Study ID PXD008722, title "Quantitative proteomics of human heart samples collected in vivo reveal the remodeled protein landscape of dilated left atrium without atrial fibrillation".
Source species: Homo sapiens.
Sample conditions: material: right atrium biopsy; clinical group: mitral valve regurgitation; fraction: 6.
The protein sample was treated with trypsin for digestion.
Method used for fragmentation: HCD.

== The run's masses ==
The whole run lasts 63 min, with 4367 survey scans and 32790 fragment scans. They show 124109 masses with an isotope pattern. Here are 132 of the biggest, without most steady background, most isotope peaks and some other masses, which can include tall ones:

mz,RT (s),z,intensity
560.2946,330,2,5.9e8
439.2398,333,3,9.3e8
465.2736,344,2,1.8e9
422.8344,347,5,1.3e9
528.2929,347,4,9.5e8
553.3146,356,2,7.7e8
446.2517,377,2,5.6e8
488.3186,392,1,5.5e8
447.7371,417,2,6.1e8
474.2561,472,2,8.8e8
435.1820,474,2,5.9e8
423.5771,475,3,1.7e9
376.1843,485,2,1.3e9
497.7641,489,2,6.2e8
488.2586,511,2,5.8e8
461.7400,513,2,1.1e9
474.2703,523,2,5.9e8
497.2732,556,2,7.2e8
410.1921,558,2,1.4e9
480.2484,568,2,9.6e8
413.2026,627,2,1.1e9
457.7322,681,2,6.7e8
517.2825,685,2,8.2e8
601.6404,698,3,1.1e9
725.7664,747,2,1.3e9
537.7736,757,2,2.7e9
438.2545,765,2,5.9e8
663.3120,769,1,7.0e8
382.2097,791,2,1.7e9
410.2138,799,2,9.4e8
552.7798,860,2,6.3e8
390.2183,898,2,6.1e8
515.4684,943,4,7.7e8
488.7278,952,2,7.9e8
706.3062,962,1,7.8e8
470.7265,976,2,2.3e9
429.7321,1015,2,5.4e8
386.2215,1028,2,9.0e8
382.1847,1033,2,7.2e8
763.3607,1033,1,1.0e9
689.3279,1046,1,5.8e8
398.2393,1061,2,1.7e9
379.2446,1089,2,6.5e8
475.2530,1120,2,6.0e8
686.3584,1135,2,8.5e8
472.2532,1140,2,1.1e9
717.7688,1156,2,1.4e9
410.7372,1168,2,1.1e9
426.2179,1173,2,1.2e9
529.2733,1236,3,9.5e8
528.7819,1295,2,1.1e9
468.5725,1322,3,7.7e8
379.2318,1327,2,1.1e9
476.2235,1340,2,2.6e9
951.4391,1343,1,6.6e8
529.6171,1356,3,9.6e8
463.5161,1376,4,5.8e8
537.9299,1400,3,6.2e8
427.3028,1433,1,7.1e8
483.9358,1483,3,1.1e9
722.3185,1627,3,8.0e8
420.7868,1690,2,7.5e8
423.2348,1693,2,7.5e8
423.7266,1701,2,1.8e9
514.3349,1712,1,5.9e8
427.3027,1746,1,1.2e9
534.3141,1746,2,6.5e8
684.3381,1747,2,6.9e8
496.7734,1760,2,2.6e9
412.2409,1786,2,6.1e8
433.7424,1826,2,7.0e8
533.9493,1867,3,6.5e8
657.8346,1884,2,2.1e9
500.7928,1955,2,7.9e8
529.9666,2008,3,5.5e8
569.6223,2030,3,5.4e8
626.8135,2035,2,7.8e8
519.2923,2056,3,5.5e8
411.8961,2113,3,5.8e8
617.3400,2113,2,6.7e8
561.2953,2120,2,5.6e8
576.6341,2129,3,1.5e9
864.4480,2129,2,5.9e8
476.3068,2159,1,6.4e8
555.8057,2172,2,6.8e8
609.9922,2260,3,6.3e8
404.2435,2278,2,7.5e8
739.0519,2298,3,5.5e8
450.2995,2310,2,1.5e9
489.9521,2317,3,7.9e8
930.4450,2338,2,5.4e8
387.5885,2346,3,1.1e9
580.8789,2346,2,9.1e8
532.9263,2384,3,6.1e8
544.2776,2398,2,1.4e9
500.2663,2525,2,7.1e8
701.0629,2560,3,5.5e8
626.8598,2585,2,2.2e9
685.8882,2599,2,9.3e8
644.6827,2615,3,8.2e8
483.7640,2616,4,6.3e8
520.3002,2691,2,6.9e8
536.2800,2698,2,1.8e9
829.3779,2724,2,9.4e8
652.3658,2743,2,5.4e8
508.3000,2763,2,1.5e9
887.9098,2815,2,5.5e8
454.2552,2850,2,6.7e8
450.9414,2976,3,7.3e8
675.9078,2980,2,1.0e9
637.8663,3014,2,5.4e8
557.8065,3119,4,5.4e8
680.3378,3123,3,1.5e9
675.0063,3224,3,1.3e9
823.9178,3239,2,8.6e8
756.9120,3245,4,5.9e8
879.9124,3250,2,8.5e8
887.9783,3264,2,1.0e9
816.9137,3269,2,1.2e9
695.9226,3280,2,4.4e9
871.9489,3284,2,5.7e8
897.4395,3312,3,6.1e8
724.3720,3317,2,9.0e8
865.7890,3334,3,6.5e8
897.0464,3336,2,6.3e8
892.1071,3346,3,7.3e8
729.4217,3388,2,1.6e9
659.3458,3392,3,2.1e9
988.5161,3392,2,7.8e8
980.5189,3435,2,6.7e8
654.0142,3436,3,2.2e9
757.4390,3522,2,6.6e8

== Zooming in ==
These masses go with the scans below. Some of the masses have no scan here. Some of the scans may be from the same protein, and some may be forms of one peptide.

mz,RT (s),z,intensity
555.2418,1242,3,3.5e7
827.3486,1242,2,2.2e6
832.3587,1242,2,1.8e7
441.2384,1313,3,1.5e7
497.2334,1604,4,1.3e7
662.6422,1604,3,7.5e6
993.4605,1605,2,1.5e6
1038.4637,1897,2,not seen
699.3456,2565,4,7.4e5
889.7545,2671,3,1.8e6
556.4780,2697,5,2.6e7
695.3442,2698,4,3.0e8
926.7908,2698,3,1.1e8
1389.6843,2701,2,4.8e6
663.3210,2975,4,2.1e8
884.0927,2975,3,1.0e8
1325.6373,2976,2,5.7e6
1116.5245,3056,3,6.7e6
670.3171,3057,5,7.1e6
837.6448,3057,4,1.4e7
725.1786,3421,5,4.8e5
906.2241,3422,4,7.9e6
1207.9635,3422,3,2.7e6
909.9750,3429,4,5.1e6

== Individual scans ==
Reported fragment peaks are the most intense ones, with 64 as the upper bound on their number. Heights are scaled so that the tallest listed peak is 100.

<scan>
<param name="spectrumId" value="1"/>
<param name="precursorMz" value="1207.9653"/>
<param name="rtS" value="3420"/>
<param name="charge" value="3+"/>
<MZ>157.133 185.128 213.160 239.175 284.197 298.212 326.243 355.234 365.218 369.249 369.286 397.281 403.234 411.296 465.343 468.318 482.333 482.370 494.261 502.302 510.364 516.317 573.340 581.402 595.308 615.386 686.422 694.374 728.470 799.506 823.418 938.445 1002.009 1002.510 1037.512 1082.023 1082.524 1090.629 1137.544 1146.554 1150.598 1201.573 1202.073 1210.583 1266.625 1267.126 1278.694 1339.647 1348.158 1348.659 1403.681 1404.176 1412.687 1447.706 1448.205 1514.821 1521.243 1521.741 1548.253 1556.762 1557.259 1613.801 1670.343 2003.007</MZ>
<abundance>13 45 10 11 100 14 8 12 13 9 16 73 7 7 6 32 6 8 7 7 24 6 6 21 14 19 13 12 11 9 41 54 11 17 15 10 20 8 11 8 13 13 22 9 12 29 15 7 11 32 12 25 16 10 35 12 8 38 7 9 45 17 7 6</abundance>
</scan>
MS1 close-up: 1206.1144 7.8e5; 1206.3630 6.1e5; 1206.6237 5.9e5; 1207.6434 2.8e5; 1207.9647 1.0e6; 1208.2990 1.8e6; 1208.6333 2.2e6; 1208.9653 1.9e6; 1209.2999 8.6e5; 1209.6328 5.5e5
Likeliest peptide: ALVLIAFAQYLQQC[Carbamidomethyl]PFEDHVKLVN[Deamidated]EVTEFAK, 99%
Source protein: Albumin (ALB, P02768)
Interpreted peaks:
| m/z | ion |
|---|---|
| 284.197 | b3 |
| 397.281 | b4 |
| 938.445 | y8 |
| 185.128 | b2 |
| 823.418 | y7 |
| 1348.659 | y22^2+ isotope |
| 1267.126 | y21^2+ isotope |
| 1404.176 | y23-17^2+ isotope |
| 510.364 | b5 |
| 1202.073 | y20-17^2+ isotope |
| 581.402 | b6 |
| 1082.524 | y18^2+ isotope |
| 1002.510 | y17^2+ isotope |
| 369.286 | a4 |
| 1037.512 | y9 |
| 1278.694 | y11 |
| 298.212 | int. LIA |
| 595.308 | y5 |
| 1150.598 | y10 |
| 157.133 | a2 |
| 1201.573 | y20-17^2+ |
| 365.218 | y3 |
| 1403.681 | y23-17^2+ |
| 1514.821 | y13 |
| 694.374 | y6 |
| 1266.625 | y21^2+ |
| 1137.544 | y19-17^2+ |
| 1348.158 | y22^2+ |
| 728.470 | b7 |
| 1002.009 | y17^2+ |
| 213.160 | int. LV |
| 1447.706 | y24^2+ |
| 1082.023 | y18^2+ |
| 799.506 | b8 |
| 1556.762 | y26^2+ |
| 1521.243 | y25^2+ |
| 1090.629 | b10 |
| 326.243 | int. LVL |
| 482.370 | a5 |
| 403.234 | int. IAFA |
| 494.261 | y4 |
| 1339.647 | y22-17^2+ |
| 1548.253 | y26-17^2+ |
| 2003.007 | y17 |

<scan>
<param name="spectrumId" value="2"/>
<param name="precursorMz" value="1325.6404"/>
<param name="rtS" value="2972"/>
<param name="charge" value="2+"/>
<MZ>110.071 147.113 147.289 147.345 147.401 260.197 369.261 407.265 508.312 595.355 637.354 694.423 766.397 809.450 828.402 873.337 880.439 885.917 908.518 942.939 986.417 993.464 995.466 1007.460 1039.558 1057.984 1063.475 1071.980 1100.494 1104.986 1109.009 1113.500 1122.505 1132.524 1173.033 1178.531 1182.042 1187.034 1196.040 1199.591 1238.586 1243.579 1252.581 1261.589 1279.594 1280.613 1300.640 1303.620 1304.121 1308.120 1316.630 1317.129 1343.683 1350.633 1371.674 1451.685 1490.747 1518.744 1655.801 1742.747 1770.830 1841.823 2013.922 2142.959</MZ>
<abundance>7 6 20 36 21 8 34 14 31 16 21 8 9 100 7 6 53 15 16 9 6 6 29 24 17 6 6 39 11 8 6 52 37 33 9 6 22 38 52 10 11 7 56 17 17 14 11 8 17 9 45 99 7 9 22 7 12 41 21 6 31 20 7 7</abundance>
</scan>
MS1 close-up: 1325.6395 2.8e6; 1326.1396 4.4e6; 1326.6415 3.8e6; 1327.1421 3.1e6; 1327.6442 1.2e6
Likeliest peptide: LVRPEVDVMC[Carbamidomethyl]TAFHDNEETFLK, 99%
Source protein: Albumin (ALB, P02768)
Interpreted peaks:
| m/z | ion |
|---|---|
| 809.450 | b7 |
| 1317.129 | parent-17^2+ |
| 1252.581 | b21^2+ |
| 880.439 | y7 |
| 1196.040 | b20^2+ |
| 1113.500 | b19-18^2+ |
| 1316.630 | parent-18^2+ |
| 1518.744 | b13 |
| 1071.980 | b18^2+ |
| 1187.034 | b20-18^2+ |
| 1122.505 | b19^2+ |
| 369.261 | b3 |
| 1132.524 | y9 |
| 1770.830 | b15 |
| 508.312 | y4 |
| 995.466 | y8 |
| 1007.460 | b17^2+ |
| 1371.674 | b12 |
| 1655.801 | b14 |
| 637.354 | y5 |
| 1841.823 | y15 |
| 1039.558 | b9 |
| 1261.589 | y10-18 |
| 1279.594 | y10 |
| 908.518 | b8 |
| 595.355 | b5 |
| 885.917 | b15^2+ |
| 407.265 | y3 |
| 1490.747 | a13 |
| 1300.640 | b11 |
| 1199.591 | b10 |
| 766.397 | y6 |
| 1350.633 | y11 |
| 942.939 | b16^2+ |
| 694.423 | b6 |
| 260.197 | y2 |
| 1243.579 | b21-18^2+ |
| 1451.685 | y12 |
| 2142.959 | b18 |
| 2013.922 | b17 |
| 828.402 | b14^2+ |
| 1343.683 | a12 |
| 110.071 | Imm-H |
| 1742.747 | y14 |
| 1063.475 | b18-17^2+ |
| 147.113 | y1 |

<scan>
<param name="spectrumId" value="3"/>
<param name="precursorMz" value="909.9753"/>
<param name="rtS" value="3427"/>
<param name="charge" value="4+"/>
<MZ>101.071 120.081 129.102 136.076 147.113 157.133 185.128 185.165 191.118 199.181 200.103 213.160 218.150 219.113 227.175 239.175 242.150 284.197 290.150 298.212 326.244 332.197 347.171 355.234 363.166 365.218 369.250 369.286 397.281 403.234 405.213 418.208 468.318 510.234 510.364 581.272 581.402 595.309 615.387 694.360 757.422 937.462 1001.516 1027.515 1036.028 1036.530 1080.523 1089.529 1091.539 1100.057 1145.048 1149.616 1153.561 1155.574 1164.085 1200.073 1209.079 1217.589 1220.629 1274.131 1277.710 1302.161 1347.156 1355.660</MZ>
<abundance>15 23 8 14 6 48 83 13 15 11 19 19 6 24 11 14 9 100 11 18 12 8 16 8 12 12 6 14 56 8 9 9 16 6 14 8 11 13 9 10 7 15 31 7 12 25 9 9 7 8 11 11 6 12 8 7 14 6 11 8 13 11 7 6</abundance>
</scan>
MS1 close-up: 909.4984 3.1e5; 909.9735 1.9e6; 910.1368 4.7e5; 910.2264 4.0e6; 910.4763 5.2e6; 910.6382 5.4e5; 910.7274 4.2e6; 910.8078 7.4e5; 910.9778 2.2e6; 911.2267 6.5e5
Relative to scan 1, this peptide measures about 15.00 Da heavier. Shared peaks include that scan's b2, b3, b4, b5, b6, y3 and y5. Shifted by that mass, divided by the ion's charge: that scan's y18^2+ to 1089.529, y21^2+ to 1274.131, y22^2+ to 1355.660.
Likeliest peptide: ALVLIAFAQYLQQC[Carbamidomethyl]P[Oxidation]FEDHVKLVNEVTEFAK, 60%
Source protein: Albumin (ALB, P02768), if the peptide is right
Interpreted peaks:
| m/z | ion |
|---|---|
| 284.197 | b3 |
| 185.128 | b2 |
| 397.281 | b4 |
| 157.133 | a2 |
| 1036.530 | y9 |
| 219.113 | int. AF |
| 120.081 | Imm-F |
| 213.160 | int. LV |
| 200.103 | int. AQ |
| 298.212 | int. LIA |
| 347.171 | int. FAQ |
| 101.071 | Imm-Q |
| 191.118 | int. AF-28 |
| 937.462 | y8 |
| 1209.079 | y20-17^2+ |
| 510.364 | b5 |
| 136.076 | Imm-Y |
| 369.286 | a4 |
| 1277.710 | y11 |
| 185.165 | int. LV-28 |
| 595.309 | y5 |
| 365.218 | y3 |
| 363.166 | int. AQY |
| 326.244 | int. LVL |
| 1149.616 | y10 |
| 199.181 | int. LI-28 |
| 1145.048 | y19-17^2+ |
| 581.402 | b6 |
| 290.150 | int. AFA |
| 227.175 | int. LI |
| 1089.529 | y18^2+ |
| 1080.523 | y18-18^2+ |
| 418.208 | int. AFAQ |
| 242.150 | int. LQ |
| 405.213 | int. QYL |
| 332.197 | int. IAF |
| 403.234 | int. IAFA |
| 1274.131 | y21^2+ |
| 129.102 | y1-18 |
| 1347.156 | y22-17^2+ |
| 757.422 | y13^2+ |
| 147.113 | y1 |
| 1355.660 | y22^2+ |
| 1217.589 | y20^2+ |
| 510.234 | int. FAQY |
| 1153.561 | y19^2+ |
| 218.150 | y2 |

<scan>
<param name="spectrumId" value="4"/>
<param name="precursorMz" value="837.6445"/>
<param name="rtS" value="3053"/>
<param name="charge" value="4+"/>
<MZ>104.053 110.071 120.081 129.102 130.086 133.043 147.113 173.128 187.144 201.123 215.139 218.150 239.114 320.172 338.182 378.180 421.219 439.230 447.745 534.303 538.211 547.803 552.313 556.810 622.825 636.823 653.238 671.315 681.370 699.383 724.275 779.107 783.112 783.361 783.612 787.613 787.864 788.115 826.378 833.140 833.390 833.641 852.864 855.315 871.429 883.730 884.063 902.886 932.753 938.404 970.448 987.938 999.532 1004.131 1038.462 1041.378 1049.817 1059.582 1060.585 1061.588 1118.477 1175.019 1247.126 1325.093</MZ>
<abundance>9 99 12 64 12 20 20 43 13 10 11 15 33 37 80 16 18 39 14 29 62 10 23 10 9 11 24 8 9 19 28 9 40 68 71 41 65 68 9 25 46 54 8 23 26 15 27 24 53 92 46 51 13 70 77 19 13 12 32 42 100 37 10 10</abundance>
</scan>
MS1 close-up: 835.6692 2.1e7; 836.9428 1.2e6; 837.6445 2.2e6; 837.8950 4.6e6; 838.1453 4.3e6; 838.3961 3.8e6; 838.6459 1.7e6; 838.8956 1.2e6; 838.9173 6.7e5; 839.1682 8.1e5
Likeliest peptide: SLHTLFGDKLC[Carbamidomethyl]TVATLRETYGEMADC[Carbamidomethyl]C[Carbamidomethyl]AK, 99%
Source protein: Albumin (ALB, P02768)
Interpreted peaks:
| m/z | ion |
|---|---|
| 1118.477 | y19^2+ |
| 110.071 | Imm-H |
| 938.404 | y16^2+ |
| 338.182 | b3 |
| 1038.462 | y18^2+ |
| 1004.131 | y26^3+ |
| 788.115 | y27^4+ 2nd isotope |
| 787.864 | y27^4+ isotope |
| 129.102 | y1-18 |
| 538.211 | y4 |
| 833.641 | parent-17^4+ isotope |
| 932.753 | y24^3+ |
| 987.938 | y17^2+ |
| 833.390 | parent-17^4+ |
| 970.448 | y25^3+ |
| 173.128 | a2 |
| 787.613 | y27^4+ |
| 439.230 | b4 |
| 320.172 | b3-18 |
| 1175.019 | y20^2+ |
| 239.114 | int. HT |
| 534.303 | b5-18 |
| 724.275 | y6 |
| 884.063 | y23^3+ isotope |
| 871.429 | b8 |
| 833.140 | parent-18^4+ |
| 902.886 | y15^2+ |
| 653.238 | y5 |
| 855.315 | y7 |
| 552.313 | b5 |
| 133.043 | Imm-C(cam) |
| 147.113 | y1 |
| 1041.378 | y9 |
| 699.383 | b6 |
| 421.219 | b4-18 |
| 378.180 | y3 |
| 218.150 | y2 |
| 883.730 | y23^3+ |
| 999.532 | b9 |
| 187.144 | int. TL-28 |
| 1049.817 | y27^3+ |
| 120.081 | Imm-F |
| 130.086 | y1-17 |
| 215.139 | int. TL |
| 636.823 | b11^2+ |
| 547.803 | b10-18^2+ |
| 201.123 | b2 |
| 1325.093 | y23^2+ |
| 556.810 | b10^2+ |
| 1247.126 | b22^2+ |
| 104.053 | Imm-M |
| 681.370 | b6-18 |
| 826.378 | y21^3+ |

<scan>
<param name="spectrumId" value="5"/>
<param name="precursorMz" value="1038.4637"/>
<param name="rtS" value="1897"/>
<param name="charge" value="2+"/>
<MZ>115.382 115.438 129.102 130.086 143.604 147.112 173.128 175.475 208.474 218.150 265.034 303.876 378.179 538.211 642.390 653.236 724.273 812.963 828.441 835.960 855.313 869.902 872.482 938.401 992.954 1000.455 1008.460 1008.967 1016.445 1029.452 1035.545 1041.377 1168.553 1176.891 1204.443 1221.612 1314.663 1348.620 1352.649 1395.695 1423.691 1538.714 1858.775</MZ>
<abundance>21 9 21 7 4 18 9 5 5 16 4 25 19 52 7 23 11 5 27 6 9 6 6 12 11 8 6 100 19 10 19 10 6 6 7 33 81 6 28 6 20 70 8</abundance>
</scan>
Relative to scan 4, the neutral mass is about 1271.64 Da lighter. The peaks in common include scan 4's y2, y3, y4, y5, y6, y7, y9 and y16^2+.
Likeliest peptide: TVATLRETYGEMADC[Carbamidomethyl]C[Carbamidomethyl]AK, 99%
Source protein: Albumin (ALB, P02768)
Interpreted peaks:
| m/z | ion |
|---|---|
| 1538.714 | b14 |
| 538.211 | y4 |
| 1221.612 | b11 |
| 1352.649 | b12 |
| 653.236 | y5 |
| 129.102 | y1-18 |
| 1423.691 | b13 |
| 1035.545 | b9 |
| 378.179 | y3 |
| 147.112 | y1 |
| 218.150 | y2 |
| 938.401 | y16^2+ |
| 724.273 | y6 |
| 1029.452 | parent-18^2+ |
| 1041.377 | y9 |
| 173.128 | a2 |
| 855.313 | y7 |
| 1858.775 | b16 |
| 1204.443 | y10 |
| 130.086 | y1-17 |
| 642.390 | b6 |
| 872.482 | b8 |
| 1395.695 | a13 |

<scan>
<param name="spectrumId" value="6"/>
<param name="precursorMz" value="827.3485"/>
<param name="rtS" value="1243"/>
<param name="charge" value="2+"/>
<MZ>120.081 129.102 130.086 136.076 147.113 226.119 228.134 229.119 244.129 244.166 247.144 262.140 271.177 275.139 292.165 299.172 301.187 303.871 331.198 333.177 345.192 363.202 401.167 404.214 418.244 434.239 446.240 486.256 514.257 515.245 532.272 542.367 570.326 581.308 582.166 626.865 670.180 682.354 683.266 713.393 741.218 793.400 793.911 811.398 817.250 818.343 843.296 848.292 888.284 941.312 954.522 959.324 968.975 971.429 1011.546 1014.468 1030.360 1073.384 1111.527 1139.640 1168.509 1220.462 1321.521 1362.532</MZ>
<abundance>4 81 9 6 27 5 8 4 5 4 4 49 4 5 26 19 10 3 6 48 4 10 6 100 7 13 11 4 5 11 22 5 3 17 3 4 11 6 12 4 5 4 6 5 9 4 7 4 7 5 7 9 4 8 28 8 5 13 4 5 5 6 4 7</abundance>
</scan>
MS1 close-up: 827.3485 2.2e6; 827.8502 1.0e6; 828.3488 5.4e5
Likeliest peptide: YKAAFTEC[Carbamidomethyl]C[Trioxidation]QAADK, 90%
Source protein: Albumin (ALB, P02768)
Interpreted peaks:
| m/z | ion |
|---|---|
| 404.214 | y4 |
| 129.102 | y1-18 |
| 262.140 | y2 |
| 333.177 | y3 |
| 147.113 | y1 |
| 292.165 | b2 |
| 532.272 | y5 |
| 581.308 | b5 |
| 1073.384 | y9 |
| 434.239 | b4 |
| 683.266 | y6 |
| 515.245 | y5-17 |
| 363.202 | b3 |
| 130.086 | y1-17 |
| 971.429 | b8 |
| 418.244 | int. KAAF |
| 843.296 | y7 |
| 1362.532 | y12 |
| 136.076 | Imm-Y |
| 682.354 | b6 |
| 1220.462 | y10 |
| 811.398 | b7 |
| 514.257 | y5-18 |
| 275.139 | b2-17 |
| 244.129 | y2-18 |
| 271.177 | int. KAA |
| 818.343 | parent-18^2+ |
| 120.081 | Imm-F |
| 345.192 | b3-18 |
| 1321.521 | b11 |

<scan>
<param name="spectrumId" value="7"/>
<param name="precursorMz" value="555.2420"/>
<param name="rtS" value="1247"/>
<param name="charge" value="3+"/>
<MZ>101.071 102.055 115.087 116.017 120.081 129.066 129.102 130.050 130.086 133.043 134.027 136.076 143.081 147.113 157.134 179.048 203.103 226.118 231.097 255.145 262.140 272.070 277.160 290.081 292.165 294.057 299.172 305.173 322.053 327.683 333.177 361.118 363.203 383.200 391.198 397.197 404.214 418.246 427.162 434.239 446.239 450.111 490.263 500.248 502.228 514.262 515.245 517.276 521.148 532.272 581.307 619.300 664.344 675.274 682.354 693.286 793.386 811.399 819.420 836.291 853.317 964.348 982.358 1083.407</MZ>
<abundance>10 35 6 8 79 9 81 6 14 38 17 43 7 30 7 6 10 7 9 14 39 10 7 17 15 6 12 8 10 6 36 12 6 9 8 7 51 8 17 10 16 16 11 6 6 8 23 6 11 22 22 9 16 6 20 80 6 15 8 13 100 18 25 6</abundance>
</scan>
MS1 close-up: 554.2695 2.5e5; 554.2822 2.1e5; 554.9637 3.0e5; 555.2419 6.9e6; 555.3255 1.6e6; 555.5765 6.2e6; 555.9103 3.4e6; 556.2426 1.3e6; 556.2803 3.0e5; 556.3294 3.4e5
Compared with scan 6, this peptide measures about 10.02 Da heavier. The peaks in common include scan 6's b4, b5, b6, b7, y1, y2, y3 and y4. Moved by the same mass: that scan's y6 to 693.286, y7 to 853.317, y9 to 1083.407.
Likeliest peptide: YKAAFTEC[Carbamidomethyl]C[Carbamidomethyl]Q[Deamidated]AADK, 99%
Source protein: Albumin (ALB, P02768)
Interpreted peaks:
| m/z | ion |
|---|---|
| 853.317 | y7 |
| 129.102 | y1-18 |
| 693.286 | y6 |
| 120.081 | Imm-F |
| 404.214 | y4 |
| 136.076 | Imm-Y |
| 262.140 | y2 |
| 133.043 | Imm-C(cam) |
| 333.177 | y3 |
| 102.055 | Imm-E |
| 147.113 | y1 |
| 982.358 | y8 |
| 515.245 | y5-18 |
| 581.307 | b5 |
| 682.354 | b6 |
| 964.348 | y8-18 |
| 290.081 | int. EC[Carbamidomethyl] |
| 427.162 | y7^2+ |
| 450.111 | int. EC[Carbamidomethyl]C[Carbamidomethyl] |
| 664.344 | b6-18 |
| 292.165 | b2 |
| 811.399 | b7 |
| 130.086 | y1-17 |
| 836.291 | y7-17 |
| 361.118 | int. C[Carbamidomethyl]Q[Deamidated]A |
| 521.148 | int. C[Carbamidomethyl]C[Carbamidomethyl]Q[Deamidated]A |
| 272.070 | int. EC[Carbamidomethyl]-18 |
| 203.103 | int. TE-28 |
| 434.239 | b4 |
| 231.097 | int. TE |
| 391.198 | int. AAFT |
| 418.246 | int. KAAF |
| 143.081 | int. AA |
| 397.197 | b7-18^2+ |
| 793.386 | b7-18 |
| 1083.407 | y9 |
| 363.203 | b3 |
| 675.274 | y6-18 |
| 115.087 | int. AA-28 |

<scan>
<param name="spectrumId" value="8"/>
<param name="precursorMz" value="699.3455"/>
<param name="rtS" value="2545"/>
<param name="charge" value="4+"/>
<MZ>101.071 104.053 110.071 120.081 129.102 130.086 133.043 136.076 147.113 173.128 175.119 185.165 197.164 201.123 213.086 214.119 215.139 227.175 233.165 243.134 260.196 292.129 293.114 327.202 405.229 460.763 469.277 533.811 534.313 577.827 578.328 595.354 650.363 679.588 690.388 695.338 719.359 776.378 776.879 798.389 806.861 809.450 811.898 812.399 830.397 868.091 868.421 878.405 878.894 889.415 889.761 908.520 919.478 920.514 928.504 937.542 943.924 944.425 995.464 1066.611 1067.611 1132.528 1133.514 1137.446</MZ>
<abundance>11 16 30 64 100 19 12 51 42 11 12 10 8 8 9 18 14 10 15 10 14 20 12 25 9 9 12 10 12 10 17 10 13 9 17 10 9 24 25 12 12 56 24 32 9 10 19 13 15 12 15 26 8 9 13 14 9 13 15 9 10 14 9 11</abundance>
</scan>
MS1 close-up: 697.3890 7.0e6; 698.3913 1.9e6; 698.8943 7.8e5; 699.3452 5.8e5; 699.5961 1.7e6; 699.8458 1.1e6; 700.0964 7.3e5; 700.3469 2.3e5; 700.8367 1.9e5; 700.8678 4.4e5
Likeliest peptide: LVRPEVDVMC[Carbamidomethyl]TAFH[Oxidation]DNEETFLKK, 20%; LVRPEVDVM[Oxidation]C[Carbamidomethyl]TAFHDNEETFLKK, 10%
The peaks do not settle the modification site.
Source protein: Albumin (ALB, P02768), if the peptide is right
Interpreted peaks, assuming the first:
| m/z | ion |
|---|---|
| 129.102 | y1-18 |
| 120.081 | Imm-F |
| 809.450 | b7 |
| 147.113 | y1 |
| 110.071 | Imm-H |
| 908.520 | b8 |
| 130.086 | y1-17 |
| 578.328 | b5-17 |
| 104.053 | Imm-M |
| 878.405 | y14^2+ |
| 944.425 | y15^2+ isotope |
| 798.389 | y13^2+ |
| 133.043 | Imm-C(cam) |
| 185.165 | a2 |
| 595.354 | b5 |
| 943.924 | y15^2+ |
| 405.229 | b7^2+ |

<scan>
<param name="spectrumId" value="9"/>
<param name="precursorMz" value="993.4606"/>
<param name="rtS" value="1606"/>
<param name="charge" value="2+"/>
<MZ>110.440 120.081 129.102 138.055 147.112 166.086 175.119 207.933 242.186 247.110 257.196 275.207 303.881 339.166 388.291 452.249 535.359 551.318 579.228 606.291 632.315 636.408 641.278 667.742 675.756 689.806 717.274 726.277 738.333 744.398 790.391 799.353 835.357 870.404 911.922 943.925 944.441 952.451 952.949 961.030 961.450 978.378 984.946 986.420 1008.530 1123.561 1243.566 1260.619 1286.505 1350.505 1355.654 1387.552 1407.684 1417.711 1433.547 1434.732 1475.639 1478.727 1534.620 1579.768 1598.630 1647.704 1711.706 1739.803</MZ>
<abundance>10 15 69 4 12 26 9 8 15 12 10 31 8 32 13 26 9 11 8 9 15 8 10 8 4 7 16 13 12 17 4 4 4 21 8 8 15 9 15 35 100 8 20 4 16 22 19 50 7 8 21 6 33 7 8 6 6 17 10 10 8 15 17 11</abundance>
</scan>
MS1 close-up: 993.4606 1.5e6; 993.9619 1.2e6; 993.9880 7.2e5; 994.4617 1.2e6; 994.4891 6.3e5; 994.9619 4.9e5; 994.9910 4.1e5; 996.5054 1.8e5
Likeliest peptide: VM[Oxidation]C[Carbamidomethyl]TAFHDNEETFLKK, 99%
Source protein: Albumin (ALB, P02768)
Interpreted peaks:
| m/z | ion |
|---|---|
| 129.102 | y1-18 |
| 1260.619 | y10 |
| 1407.684 | y11 |
| 275.207 | y2 |
| 1123.561 | y9 |
| 870.404 | y14^2+ |
| 984.946 | parent-17^2+ |
| 1711.706 | b14 |
| 1478.727 | y12 |
| 717.274 | b12-18^2+ |
| 1008.530 | y8 |
| 120.081 | Imm-F |
| 242.186 | int. LK |
| 1647.704 | b14-64 |
| 726.277 | b12^2+ |
| 388.291 | y3 |
| 247.110 | b2 |
| 147.112 | y1 |
| 1739.803 | y14 |
| 257.196 | y2-18 |
| 1579.768 | y13 |
| 1534.620 | b13-64 |
| 535.359 | y4 |
| 1598.630 | b13 |
| 1350.505 | b11 |
| 911.922 | y15-64^2+ |
| 1433.547 | b12-18 |
| 943.925 | y15^2+ |
| 978.378 | b8 |
| 579.228 | b5 |
| 636.408 | y5 |
| 1286.505 | b11-64 |
| 1387.552 | b12-64 |
| 790.391 | y13^2+ |
| 799.353 | b7-64 |
| 675.756 | b11^2+ |

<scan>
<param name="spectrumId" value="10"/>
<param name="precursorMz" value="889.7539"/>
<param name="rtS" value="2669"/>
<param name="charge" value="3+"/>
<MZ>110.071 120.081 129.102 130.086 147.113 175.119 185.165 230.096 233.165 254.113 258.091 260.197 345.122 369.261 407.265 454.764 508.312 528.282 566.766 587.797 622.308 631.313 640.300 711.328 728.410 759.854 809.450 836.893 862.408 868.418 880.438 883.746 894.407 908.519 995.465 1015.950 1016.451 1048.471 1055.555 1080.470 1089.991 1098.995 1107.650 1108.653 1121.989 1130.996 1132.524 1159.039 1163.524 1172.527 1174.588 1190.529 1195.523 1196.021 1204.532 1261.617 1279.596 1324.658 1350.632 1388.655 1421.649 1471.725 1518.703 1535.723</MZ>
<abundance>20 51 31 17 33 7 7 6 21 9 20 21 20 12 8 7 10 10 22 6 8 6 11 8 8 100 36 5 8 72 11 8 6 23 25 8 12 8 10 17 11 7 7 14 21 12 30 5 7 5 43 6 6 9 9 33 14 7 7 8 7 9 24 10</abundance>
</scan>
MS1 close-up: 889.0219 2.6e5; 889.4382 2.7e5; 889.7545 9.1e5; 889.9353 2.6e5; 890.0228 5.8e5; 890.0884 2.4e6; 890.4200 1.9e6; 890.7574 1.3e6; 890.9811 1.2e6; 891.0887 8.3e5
Likeliest peptide: no confident match

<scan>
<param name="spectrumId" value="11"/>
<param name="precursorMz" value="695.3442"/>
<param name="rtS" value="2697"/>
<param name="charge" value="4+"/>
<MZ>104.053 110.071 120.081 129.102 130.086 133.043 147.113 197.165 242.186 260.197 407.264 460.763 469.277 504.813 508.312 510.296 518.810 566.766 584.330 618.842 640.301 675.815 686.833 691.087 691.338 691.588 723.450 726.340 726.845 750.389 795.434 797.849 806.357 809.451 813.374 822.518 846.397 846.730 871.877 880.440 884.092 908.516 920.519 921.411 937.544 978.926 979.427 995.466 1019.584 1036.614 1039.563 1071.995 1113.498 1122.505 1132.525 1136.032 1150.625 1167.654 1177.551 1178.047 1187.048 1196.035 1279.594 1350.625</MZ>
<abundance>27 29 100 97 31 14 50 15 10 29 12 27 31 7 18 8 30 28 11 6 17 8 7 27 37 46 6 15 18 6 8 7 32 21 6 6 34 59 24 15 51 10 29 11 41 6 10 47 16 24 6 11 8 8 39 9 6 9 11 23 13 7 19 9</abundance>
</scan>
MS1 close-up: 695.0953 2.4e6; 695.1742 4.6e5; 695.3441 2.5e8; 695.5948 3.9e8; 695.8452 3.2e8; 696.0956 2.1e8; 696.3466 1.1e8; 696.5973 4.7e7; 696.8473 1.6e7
Compared with scan 2, this peptide measures about 128.08 Da heavier. The peaks in common include that scan's b7, b8, b9, b18^2+, b19^2+, b20^2+ and y1.
Likeliest peptide: LVRPEVDVMC[Carbamidomethyl]TAFHDNEETFLKK, 90%
Source protein: Albumin (ALB, P02768)
Interpreted peaks:
| m/z | ion |
|---|---|
| 120.081 | Imm-F |
| 129.102 | y1-18 |
| 147.113 | y1 |
| 691.588 | parent-17^4+ 2nd isotope |
| 691.338 | parent-17^4+ isotope |
| 130.086 | y1-17 |
| 110.071 | Imm-H |
| 104.053 | Imm-M |
| 691.087 | parent-17^4+ |
| 809.451 | b7 |
| 133.043 | Imm-C(cam) |
| 1187.048 | b20-18^2+ |
| 1071.995 | b18^2+ |
| 908.516 | b8 |
| 1113.498 | b19-18^2+ |
| 1122.505 | b19^2+ |
| 1196.035 | b20^2+ |
| 1039.563 | b9 |

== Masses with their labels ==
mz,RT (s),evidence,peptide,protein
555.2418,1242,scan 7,YKAAFTEC[Carbamidomethyl]C[Carbamidomethyl]Q[Deamidated]AADK,ALB
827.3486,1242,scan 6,YKAAFTEC[Carbamidomethyl]C[Trioxidation]QAADK,ALB
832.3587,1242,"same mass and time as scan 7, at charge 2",YKAAFTEC[Carbamidomethyl]C[Carbamidomethyl]Q[Deamidated]AADK,ALB
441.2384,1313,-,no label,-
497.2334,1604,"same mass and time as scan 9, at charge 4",VM[Oxidation]C[Carbamidomethyl]TAFHDNEETFLKK,ALB
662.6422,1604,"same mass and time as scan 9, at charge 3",VM[Oxidation]C[Carbamidomethyl]TAFHDNEETFLKK,ALB
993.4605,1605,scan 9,VM[Oxidation]C[Carbamidomethyl]TAFHDNEETFLKK,ALB
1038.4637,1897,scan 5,TVATLRETYGEMADC[Carbamidomethyl]C[Carbamidomethyl]AK,ALB
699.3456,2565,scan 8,LVRPEVDVMC[Carbamidomethyl]TAFH[Oxidation]DNEETFLKK (only a guess),"ALB, if the peptide is right"
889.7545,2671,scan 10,no label,-
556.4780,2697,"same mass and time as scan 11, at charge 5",LVRPEVDVMC[Carbamidomethyl]TAFHDNEETFLKK,ALB
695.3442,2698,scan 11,LVRPEVDVMC[Carbamidomethyl]TAFHDNEETFLKK,ALB
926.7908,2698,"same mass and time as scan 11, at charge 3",LVRPEVDVMC[Carbamidomethyl]TAFHDNEETFLKK,ALB
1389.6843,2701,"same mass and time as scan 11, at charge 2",LVRPEVDVMC[Carbamidomethyl]TAFHDNEETFLKK,ALB
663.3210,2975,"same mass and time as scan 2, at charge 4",LVRPEVDVMC[Carbamidomethyl]TAFHDNEETFLK,ALB
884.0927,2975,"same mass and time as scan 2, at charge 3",LVRPEVDVMC[Carbamidomethyl]TAFHDNEETFLK,ALB
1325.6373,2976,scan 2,LVRPEVDVMC[Carbamidomethyl]TAFHDNEETFLK,ALB
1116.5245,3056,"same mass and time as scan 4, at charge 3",SLHTLFGDKLC[Carbamidomethyl]TVATLRETYGEMADC[Carbamidomethyl]C[Carbamidomethyl]AK,ALB
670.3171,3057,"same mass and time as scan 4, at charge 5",SLHTLFGDKLC[Carbamidomethyl]TVATLRETYGEMADC[Carbamidomethyl]C[Carbamidomethyl]AK,ALB
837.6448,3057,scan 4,SLHTLFGDKLC[Carbamidomethyl]TVATLRETYGEMADC[Carbamidomethyl]C[Carbamidomethyl]AK,ALB
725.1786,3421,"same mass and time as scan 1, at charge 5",ALVLIAFAQYLQQC[Carbamidomethyl]PFEDHVKLVN[Deamidated]EVTEFAK,ALB
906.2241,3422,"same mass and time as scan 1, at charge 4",ALVLIAFAQYLQQC[Carbamidomethyl]PFEDHVKLVN[Deamidated]EVTEFAK,ALB
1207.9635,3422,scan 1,ALVLIAFAQYLQQC[Carbamidomethyl]PFEDHVKLVN[Deamidated]EVTEFAK,ALB
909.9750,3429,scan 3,ALVLIAFAQYLQQC[Carbamidomethyl]P[Oxidation]FEDHVKLVNEVTEFAK (uncertain),"ALB, if the peptide is right"

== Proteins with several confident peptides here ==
- Scans 1, 2, 4, 5, 6, 7, 9 and 11: 7 peptides of Albumin (ALB, P02768). These scans cover residues 45-75, 89-117, 139-161 and 185-198 of its 609 residues. Scans 3 and 8 may belong here too.